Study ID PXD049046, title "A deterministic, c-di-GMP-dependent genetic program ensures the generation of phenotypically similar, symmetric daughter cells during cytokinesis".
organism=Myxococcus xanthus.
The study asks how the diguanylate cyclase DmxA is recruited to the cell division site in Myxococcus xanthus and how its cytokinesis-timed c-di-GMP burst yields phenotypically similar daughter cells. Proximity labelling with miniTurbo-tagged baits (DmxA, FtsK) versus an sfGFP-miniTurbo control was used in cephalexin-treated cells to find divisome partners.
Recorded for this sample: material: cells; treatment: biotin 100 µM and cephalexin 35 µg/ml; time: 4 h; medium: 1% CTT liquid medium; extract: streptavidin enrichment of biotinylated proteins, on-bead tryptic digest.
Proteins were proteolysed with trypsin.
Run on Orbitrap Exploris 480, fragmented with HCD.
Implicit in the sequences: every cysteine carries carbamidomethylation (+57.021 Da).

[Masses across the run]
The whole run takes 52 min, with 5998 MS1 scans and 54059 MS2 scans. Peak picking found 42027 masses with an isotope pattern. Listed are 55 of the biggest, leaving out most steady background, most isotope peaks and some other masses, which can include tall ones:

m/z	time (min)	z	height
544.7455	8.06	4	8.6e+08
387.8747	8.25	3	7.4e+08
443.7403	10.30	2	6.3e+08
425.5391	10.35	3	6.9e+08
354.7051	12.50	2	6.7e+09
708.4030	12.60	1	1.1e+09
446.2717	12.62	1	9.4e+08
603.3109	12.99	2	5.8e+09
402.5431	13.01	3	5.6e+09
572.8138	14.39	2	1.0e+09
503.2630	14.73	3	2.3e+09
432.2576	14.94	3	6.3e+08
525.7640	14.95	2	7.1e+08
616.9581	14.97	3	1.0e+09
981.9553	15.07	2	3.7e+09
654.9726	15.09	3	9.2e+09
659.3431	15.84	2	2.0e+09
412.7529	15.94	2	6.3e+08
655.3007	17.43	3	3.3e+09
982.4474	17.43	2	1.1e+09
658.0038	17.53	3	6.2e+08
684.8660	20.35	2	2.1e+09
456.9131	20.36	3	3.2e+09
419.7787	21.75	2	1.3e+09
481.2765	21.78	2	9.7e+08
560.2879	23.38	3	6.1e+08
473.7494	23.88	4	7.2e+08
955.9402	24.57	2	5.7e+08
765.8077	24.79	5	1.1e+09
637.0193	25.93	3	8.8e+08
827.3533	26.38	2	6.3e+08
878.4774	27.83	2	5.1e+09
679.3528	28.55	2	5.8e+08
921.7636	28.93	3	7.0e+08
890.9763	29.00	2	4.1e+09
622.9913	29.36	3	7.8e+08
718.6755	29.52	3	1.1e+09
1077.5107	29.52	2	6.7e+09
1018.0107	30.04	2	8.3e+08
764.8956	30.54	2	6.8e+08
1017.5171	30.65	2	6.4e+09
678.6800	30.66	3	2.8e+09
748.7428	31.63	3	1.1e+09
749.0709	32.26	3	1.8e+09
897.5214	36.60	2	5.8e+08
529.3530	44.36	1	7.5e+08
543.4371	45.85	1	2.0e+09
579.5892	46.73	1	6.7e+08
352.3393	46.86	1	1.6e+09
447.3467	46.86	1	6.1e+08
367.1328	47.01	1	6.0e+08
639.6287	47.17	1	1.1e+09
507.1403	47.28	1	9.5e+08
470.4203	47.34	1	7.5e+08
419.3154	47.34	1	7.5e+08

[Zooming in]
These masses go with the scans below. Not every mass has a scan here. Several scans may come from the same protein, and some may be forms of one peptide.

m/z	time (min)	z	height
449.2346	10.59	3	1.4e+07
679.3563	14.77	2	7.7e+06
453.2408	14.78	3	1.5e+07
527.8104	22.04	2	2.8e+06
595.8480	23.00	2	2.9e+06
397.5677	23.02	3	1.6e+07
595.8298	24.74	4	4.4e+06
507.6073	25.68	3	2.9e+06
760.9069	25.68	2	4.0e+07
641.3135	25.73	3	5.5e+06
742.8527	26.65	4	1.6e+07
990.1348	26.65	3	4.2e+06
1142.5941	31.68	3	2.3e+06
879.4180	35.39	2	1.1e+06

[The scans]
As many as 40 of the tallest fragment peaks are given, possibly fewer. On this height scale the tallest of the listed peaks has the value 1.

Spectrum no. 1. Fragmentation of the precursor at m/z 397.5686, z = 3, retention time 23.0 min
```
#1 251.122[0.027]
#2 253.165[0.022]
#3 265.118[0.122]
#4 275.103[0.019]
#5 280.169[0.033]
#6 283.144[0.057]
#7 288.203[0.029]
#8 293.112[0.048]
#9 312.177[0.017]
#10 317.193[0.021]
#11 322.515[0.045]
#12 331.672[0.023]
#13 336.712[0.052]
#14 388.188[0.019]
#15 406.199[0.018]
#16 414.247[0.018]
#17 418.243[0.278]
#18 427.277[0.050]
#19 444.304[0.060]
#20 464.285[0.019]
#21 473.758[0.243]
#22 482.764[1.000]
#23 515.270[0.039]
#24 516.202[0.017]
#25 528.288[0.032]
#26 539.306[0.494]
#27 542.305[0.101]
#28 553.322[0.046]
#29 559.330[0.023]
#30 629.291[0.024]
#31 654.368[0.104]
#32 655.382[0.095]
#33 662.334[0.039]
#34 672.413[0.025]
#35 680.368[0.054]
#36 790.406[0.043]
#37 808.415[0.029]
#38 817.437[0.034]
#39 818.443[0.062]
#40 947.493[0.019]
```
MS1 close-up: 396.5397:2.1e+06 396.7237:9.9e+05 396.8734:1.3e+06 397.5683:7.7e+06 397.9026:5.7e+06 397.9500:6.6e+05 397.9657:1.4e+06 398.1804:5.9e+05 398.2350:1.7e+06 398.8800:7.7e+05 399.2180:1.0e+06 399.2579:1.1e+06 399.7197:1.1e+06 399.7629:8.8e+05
Identified fragments: 444.30 = y3, 559.33 = y4, 280.17 = y4(2+), 672.41 = y5, 336.71 = y5(2+), 418.24 = y6(2+), 482.76 = y7(2+), 539.31 = y8(2+), 427.28 = y3-17, 542.31 = y4-17, 655.38 = y5-17, 947.49 = y7-17, 473.76 = y7-18(2+), 265.12 = int(EY-28), 275.10 = int(EY-18), 293.11 = int(EY), 388.19 = int(IEY-18), 406.20 = int(IEY)
Sequence: LIEYLDLRR, 0.99
From: Pilus assembly protein TadA (BHS09_15020, A0AAE6FZH6)

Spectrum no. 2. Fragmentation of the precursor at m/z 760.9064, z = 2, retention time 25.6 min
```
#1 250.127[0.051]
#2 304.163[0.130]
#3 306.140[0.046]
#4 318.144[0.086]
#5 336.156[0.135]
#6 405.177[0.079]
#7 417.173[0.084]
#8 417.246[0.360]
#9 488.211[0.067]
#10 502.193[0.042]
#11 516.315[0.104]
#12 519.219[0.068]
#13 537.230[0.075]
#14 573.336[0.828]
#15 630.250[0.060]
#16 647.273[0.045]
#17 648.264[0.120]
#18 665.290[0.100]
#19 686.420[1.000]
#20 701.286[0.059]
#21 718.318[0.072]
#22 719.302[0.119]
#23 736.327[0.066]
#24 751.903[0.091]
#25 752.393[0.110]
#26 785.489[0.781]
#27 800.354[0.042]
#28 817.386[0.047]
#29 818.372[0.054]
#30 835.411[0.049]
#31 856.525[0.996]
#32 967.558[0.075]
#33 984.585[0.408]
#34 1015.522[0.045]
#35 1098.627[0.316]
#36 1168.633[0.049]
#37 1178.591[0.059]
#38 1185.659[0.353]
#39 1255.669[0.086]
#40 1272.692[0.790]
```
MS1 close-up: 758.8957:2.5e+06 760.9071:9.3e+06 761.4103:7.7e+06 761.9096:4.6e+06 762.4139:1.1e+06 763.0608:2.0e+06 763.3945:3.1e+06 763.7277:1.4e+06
Identified fragments: 304.16 = y2, 417.25 = y3, 516.32 = y4, 573.34 = y5, 686.42 = y6, 785.49 = y7, 856.53 = y8, 984.59 = y9, 1098.63 = y10, 1185.66 = y11, 1272.69 = y12, 336.16 = b3, 537.23 = b5, 665.29 = b6, 736.33 = b7, 967.56 = y9-17, 1168.63 = y11-17, 1255.67 = y12-17, 318.14 = b3-18, 405.18 = b4-18, 519.22 = b5-18, 647.27 = b6-18, 648.26 = b6-17, 718.32 = b7-18, 719.30 = b7-17, 817.39 = b8-18, 818.37 = b8-17, 751.90 = prec-18(2+), 752.39 = prec-17(2+), 417.17 = int(SSNQ)
Sequence: TFSSNQAVLGVIER, 0.99
From: Pilus assembly protein TadA (BHS09_15020, A0AAE6FZH6)

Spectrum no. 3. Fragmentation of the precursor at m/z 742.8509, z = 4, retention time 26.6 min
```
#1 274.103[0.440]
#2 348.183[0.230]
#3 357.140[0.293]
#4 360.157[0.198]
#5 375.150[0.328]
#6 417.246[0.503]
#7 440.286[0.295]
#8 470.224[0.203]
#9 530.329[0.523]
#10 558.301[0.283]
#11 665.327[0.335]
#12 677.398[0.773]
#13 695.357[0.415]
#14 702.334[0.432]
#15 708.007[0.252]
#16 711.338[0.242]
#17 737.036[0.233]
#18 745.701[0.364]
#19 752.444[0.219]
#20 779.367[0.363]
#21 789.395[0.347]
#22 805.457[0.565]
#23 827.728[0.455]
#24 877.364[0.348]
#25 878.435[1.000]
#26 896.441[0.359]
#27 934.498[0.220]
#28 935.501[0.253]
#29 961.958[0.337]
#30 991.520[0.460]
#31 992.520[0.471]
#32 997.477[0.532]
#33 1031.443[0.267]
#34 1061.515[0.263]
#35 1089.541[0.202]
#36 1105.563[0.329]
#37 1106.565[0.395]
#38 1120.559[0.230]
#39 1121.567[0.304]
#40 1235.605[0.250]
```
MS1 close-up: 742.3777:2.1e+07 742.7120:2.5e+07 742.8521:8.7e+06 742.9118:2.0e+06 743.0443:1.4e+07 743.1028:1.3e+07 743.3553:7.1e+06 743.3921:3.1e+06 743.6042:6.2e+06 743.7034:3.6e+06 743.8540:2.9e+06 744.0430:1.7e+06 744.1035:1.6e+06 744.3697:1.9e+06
Identified fragments: 558.30 = y5, 695.36 = y6, 348.18 = y6(2+), 896.44 = y17(2+), 961.96 = y18(2+), 997.48 = y19(2+), 665.33 = y19(3+), 1061.52 = y20(2+), 708.01 = y20(3+), 745.70 = y21(3+), 827.73 = y23(3+), 274.10 = b3, 375.15 = b4, 992.52 = y9-18, 357.14 = b4-18, 470.22 = b5-18, 360.16 = int(LDM)
Sequence: SGETLDMLQAMNTGHDGSLTTLHANTPR, 0.90
From: Pilus assembly protein TadA (BHS09_15020, A0AAE6FZH6)

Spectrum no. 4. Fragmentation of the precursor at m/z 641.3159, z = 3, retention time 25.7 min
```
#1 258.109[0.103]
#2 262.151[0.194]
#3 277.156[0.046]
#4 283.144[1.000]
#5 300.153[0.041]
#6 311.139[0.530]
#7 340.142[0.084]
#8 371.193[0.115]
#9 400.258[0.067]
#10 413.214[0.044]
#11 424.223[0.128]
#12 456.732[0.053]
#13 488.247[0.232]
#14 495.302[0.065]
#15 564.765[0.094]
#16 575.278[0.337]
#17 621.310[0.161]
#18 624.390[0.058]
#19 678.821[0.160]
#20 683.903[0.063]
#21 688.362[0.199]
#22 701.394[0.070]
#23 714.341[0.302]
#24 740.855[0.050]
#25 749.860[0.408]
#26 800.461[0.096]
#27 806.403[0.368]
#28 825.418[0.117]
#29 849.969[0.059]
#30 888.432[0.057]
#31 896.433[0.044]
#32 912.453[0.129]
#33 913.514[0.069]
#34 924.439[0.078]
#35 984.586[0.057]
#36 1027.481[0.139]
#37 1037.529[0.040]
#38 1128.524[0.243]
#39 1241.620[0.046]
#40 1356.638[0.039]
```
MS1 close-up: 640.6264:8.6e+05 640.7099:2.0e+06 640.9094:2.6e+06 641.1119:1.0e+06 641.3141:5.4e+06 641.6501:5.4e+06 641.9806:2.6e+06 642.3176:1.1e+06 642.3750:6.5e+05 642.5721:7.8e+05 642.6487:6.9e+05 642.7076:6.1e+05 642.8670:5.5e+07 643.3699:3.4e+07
Identified fragments: 262.15 = y2, 488.25 = y4, 575.28 = y5, 688.36 = y6, 825.42 = y7, 413.21 = y7(2+), 912.45 = y8, 456.73 = y8(2+), 1027.48 = y9, 1128.52 = y10, 564.77 = y10(2+), 1241.62 = y11, 621.31 = y11(2+), 1356.64 = y12, 678.82 = y12(2+), 714.34 = y13(2+), 749.86 = y14(2+), 806.40 = y15(2+), 311.14 = b2, 424.22 = b3, 740.86 = y14-18(2+), 283.14 = a2, 258.11 = int(AAD), 277.16 = int(YL), 300.15 = int(ADI), 371.19 = int(LAAD)
Sequence: FYLAADITDSHLSPESR, 0.99
From: STAS/SEC14 domain-containing protein (BHS09_05195, A0AAE6FW75)

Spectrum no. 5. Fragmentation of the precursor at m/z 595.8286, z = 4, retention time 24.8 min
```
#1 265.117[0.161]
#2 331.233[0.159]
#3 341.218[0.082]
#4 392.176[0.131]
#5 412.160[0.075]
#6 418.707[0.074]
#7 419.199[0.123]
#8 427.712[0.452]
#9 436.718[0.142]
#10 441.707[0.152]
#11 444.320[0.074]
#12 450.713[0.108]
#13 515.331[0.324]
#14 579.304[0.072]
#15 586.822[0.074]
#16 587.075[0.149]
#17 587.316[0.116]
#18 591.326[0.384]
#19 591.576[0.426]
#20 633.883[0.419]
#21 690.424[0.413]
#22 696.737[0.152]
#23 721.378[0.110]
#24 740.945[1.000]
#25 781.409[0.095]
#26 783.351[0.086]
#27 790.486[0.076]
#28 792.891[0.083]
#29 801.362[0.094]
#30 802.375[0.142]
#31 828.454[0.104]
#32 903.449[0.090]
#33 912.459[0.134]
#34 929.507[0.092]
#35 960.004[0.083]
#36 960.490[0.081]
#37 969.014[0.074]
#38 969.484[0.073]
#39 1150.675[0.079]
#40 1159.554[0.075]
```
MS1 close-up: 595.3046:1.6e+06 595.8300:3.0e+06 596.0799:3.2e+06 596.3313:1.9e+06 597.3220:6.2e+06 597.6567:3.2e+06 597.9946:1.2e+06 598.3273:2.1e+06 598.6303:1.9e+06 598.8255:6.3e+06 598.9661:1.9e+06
Identified fragments: 331.23 = y3, 444.32 = y4, 633.88 = y12(2+), 690.42 = y13(2+), 740.95 = y14(2+), 790.49 = y15(2+), 696.74 = y19(3+), 801.36 = b6, 450.71 = b7(2+), 912.46 = b16(2+), 969.01 = b17(2+), 412.16 = b3-18, 783.35 = b6-18, 392.18 = b6-18(2+), 441.71 = b7-18(2+), 903.45 = b16-18(2+), 960.00 = b17-18(2+), 960.49 = b17-17(2+), 265.12 = a2, 591.33 = prec-18(4+), 591.58 = prec-17(4+)
Sequence: EYHKNEVTIGRLPGNDIILAK, 0.90
From: Pilus assembly protein TadA (BHS09_15020, A0AAE6FZH6)

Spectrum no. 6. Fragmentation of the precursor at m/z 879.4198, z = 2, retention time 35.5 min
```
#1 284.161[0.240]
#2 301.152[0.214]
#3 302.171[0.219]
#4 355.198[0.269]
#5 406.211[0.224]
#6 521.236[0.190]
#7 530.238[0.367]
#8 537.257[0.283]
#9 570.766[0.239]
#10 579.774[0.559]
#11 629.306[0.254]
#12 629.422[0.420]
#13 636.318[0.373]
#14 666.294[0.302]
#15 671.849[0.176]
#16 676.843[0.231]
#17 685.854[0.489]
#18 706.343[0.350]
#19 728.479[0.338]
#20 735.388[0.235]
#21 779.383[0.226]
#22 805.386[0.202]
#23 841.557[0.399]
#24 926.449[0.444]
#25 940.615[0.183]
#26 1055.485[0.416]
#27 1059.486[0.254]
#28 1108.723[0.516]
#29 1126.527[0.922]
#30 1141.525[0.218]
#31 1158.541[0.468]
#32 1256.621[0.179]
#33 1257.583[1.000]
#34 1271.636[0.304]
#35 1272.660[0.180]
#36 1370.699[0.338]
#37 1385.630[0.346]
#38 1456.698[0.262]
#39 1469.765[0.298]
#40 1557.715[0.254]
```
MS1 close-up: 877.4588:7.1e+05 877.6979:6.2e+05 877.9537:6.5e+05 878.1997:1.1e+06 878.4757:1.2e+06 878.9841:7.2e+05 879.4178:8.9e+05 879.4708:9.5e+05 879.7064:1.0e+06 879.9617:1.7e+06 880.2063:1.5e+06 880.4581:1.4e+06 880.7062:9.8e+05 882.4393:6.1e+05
Identified fragments: 406.21 = y3, 537.26 = y4, 666.29 = y5, 779.38 = y6, 926.45 = y7, 1055.49 = y8, 1126.53 = y9, 1257.58 = y10, 1385.63 = y11, 1557.72 = y13, 302.17 = b3, 284.16 = b3-18, 355.20 = b4-18, 301.15 = int(TAQ)
Sequence: TVTAQMAEFLEMCVK, 0.99
From: Pilus assembly protein TadA (BHS09_15020, A0AAE6FZH6)

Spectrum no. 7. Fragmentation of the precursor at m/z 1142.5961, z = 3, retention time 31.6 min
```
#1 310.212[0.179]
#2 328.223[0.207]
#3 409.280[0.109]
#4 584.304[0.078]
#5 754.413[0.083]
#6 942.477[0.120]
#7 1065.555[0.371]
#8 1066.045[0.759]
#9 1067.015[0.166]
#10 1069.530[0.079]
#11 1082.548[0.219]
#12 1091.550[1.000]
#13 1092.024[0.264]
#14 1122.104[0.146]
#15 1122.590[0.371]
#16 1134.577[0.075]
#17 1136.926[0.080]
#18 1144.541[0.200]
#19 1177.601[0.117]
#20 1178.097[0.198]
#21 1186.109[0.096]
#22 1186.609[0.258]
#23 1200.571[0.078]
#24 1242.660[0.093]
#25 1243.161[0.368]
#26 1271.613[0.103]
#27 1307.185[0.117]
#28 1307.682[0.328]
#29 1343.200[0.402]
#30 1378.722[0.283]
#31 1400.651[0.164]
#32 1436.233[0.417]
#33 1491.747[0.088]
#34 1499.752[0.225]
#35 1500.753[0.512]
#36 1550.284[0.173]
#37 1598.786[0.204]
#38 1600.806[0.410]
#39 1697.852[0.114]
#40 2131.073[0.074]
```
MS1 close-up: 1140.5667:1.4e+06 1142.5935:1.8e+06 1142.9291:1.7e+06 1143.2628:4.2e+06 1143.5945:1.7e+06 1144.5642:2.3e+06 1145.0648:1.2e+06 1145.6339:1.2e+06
Identified fragments: 754.41 = y7, 1065.56 = y18(2+), 1122.10 = y19(2+), 1186.11 = y20(2+), 1242.66 = y21(2+), 1307.19 = y22(2+), 328.22 = b3, 942.48 = b9, 1177.60 = y20-17(2+), 1491.75 = y26-17(2+), 310.21 = b3-18, 409.28 = b4-18, 1136.93 = prec-17(3+), 1178.10 = y20-17(2+) isotope, 1186.61 = y20(2+) isotope, 1307.68 = y22(2+) isotope
Sequence: IITVEDAAELQLPQDHWVQLESRPPNLEGK, 0.60
From: Pilus assembly protein TadA (BHS09_15020, A0AAE6FZH6), if the peptide is right

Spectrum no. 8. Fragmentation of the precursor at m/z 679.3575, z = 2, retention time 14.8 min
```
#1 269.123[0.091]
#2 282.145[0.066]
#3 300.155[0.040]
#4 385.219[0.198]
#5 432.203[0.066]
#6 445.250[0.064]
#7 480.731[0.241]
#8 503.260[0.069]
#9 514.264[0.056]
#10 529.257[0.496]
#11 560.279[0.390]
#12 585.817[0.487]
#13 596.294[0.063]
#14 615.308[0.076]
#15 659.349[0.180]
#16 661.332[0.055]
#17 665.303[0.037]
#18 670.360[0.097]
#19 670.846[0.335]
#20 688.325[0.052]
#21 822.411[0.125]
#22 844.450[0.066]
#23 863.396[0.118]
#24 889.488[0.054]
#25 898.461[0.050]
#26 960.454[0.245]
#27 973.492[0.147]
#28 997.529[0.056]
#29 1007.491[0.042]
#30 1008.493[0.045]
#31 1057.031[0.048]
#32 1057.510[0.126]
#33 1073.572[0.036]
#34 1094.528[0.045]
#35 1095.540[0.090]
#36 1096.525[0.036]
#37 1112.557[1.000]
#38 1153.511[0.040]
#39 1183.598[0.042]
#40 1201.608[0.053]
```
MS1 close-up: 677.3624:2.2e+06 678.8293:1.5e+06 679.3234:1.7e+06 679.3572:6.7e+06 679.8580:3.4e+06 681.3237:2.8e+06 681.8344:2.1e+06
Identified fragments: 844.45 = y8, 973.49 = y9, 1201.61 = y11, 385.22 = b3, 514.26 = b4, 688.33 = b6, 898.46 = b8, 997.53 = b9, 1112.56 = b10, 1183.60 = b11, 1095.54 = b10-17, 670.85 = prec-17(2+)
Sequence: RIDESSPLVDAR, 0.99
From: Pilus assembly protein TadA (BHS09_15020, A0AAE6FZH6)
Looks chimeric with: LDAPPPQDNSFR [z=2] - 300.16 = b3, 863.40 = y7, 960.45 = y8, 1057.51 = y9

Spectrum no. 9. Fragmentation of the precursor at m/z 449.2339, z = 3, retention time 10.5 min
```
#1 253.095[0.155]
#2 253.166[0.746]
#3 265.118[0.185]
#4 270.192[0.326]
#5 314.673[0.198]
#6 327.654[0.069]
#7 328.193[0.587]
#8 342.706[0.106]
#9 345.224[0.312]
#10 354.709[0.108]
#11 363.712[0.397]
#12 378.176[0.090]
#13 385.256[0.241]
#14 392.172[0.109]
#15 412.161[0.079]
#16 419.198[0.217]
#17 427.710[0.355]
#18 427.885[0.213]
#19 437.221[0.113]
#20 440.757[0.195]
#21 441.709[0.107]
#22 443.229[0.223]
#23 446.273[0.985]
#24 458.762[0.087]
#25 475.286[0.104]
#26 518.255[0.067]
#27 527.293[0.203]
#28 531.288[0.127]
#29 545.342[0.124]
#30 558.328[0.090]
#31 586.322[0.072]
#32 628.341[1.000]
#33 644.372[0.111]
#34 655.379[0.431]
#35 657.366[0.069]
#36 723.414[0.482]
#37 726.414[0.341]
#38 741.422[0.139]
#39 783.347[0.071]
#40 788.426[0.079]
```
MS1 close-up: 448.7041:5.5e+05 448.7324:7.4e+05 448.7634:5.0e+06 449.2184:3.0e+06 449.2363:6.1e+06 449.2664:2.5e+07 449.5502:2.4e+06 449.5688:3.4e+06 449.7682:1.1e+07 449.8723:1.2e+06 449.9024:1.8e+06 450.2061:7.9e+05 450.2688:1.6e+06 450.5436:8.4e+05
Identified fragments: 345.22 = y3, 446.27 = y4, 545.34 = y5, 788.43 = y7, 458.76 = y8(2+), 527.29 = y9(2+), 412.16 = b3-18, 327.65 = b5-18(2+), 783.35 = b6-18, 392.17 = b6-18(2+), 441.71 = b7-18(2+), 265.12 = a2, 443.23 = prec-18(3+)
Sequence: EYHKNEVTIGR, 0.99
From: Pilus assembly protein TadA (BHS09_15020, A0AAE6FZH6)

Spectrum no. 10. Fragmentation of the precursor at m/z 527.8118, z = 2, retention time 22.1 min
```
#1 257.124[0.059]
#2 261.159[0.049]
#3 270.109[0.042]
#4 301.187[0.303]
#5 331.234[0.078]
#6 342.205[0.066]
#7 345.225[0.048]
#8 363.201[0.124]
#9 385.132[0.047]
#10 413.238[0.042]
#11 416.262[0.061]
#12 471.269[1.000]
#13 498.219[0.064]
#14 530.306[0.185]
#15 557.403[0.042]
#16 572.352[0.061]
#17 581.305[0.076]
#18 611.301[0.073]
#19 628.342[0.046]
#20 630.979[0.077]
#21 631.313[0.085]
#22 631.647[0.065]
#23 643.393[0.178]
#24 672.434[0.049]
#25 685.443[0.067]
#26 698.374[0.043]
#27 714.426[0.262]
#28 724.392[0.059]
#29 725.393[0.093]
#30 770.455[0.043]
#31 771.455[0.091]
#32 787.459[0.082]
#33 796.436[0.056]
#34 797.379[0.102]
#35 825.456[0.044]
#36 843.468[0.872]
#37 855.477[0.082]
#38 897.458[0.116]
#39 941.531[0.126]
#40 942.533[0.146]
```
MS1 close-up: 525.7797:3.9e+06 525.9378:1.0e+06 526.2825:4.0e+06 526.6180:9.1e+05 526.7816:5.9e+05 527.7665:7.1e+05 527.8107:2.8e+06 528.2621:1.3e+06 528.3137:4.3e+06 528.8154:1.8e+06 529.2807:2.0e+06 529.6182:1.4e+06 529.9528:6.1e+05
Identified fragments: 331.23 = y3, 557.40 = y5, 672.43 = y6, 787.46 = y7, 941.53 = y9, 471.27 = y9(2+), 498.22 = b5, 611.30 = b6, 724.39 = b7, 270.11 = int(PGN[+0.9840]), 342.21 = int(DII), 942.53 = y9 isotope
Sequence: LPGN[+0.9840]DIILAK, 0.98
From: Pilus assembly protein TadA (BHS09_15020, A0AAE6FZH6)

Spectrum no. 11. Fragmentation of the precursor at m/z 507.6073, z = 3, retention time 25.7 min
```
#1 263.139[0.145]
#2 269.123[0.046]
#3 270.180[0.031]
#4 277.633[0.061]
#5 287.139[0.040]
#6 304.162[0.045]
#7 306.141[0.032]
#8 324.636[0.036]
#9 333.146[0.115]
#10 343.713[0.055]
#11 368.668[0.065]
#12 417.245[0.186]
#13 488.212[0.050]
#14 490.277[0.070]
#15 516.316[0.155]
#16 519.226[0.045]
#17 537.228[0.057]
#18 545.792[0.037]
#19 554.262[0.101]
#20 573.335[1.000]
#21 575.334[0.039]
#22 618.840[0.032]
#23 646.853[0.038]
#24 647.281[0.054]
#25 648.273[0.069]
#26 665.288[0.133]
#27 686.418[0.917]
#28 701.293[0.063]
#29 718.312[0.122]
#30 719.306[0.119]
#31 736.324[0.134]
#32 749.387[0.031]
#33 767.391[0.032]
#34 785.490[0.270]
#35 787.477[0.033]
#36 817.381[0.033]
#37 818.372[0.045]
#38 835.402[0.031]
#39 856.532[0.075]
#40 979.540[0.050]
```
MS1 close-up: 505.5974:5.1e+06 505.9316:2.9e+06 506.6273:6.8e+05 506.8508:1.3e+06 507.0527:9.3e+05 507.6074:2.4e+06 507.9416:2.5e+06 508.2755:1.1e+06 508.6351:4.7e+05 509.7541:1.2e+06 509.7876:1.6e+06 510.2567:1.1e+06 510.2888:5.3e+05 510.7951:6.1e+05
Same neutral mass as scan 2, at another charge and at about the same time. The peaks in common include scan 2's b7, y2, y3, y4, y5, y6, y7 and y8.
Identified fragments: 304.16 = y2, 417.25 = y3, 516.32 = y4, 573.34 = y5, 686.42 = y6, 343.71 = y6(2+), 785.49 = y7, 856.53 = y8, 537.23 = b5, 665.29 = b6, 736.32 = b7, 835.40 = b8, 287.14 = y2-17, 519.23 = b5-18, 647.28 = b6-18, 718.31 = b7-18, 719.31 = b7-17, 817.38 = b8-18, 818.37 = b8-17, 270.18 = int(VLG)
Sequence: TFSSNQAVLGVIER, 0.99
From: Pilus assembly protein TadA (BHS09_15020, A0AAE6FZH6)

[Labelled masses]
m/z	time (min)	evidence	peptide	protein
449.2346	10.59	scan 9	EYHKNEVTIGR	Pilus assembly protein TadA (A0AAE6FZH6)
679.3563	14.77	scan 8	RIDESSPLVDAR	Pilus assembly protein TadA (A0AAE6FZH6)
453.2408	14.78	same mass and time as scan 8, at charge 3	RIDESSPLVDAR	Pilus assembly protein TadA (A0AAE6FZH6)
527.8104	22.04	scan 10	LPGN[+0.9840]DIILAK	Pilus assembly protein TadA (A0AAE6FZH6)
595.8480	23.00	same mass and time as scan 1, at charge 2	LIEYLDLRR	Pilus assembly protein TadA (A0AAE6FZH6)
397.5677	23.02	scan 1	LIEYLDLRR	Pilus assembly protein TadA (A0AAE6FZH6)
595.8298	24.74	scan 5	EYHKNEVTIGRLPGNDIILAK	Pilus assembly protein TadA (A0AAE6FZH6)
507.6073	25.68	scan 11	TFSSNQAVLGVIER	Pilus assembly protein TadA (A0AAE6FZH6)
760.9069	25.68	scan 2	TFSSNQAVLGVIER	Pilus assembly protein TadA (A0AAE6FZH6)
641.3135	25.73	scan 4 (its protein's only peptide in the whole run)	FYLAADITDSHLSPESR	STAS/SEC14 domain-containing protein (A0AAE6FW75) (rests on one peptide)
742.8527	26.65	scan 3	SGETLDMLQAMNTGHDGSLTTLHANTPR	Pilus assembly protein TadA (A0AAE6FZH6)
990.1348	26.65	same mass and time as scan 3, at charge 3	SGETLDMLQAMNTGHDGSLTTLHANTPR	Pilus assembly protein TadA (A0AAE6FZH6)
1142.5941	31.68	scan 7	IITVEDAAELQLPQDHWVQLESRPPNLEGK (uncertain)	Pilus assembly protein TadA (A0AAE6FZH6), if the peptide is right
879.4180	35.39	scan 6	TVTAQMAEFLEMCVK	Pilus assembly protein TadA (A0AAE6FZH6)

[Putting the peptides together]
- Scans 1, 2, 3, 5, 6, 8, 9, 10 and 11: 8 peptides of Pilus assembly protein TadA (BHS09_15020, A0AAE6FZH6). These scans cover residues 17-37, 186-194, 283-296, 304-315, 356-370 and 458-485 of its 596 residues. Scan 7 may belong here too.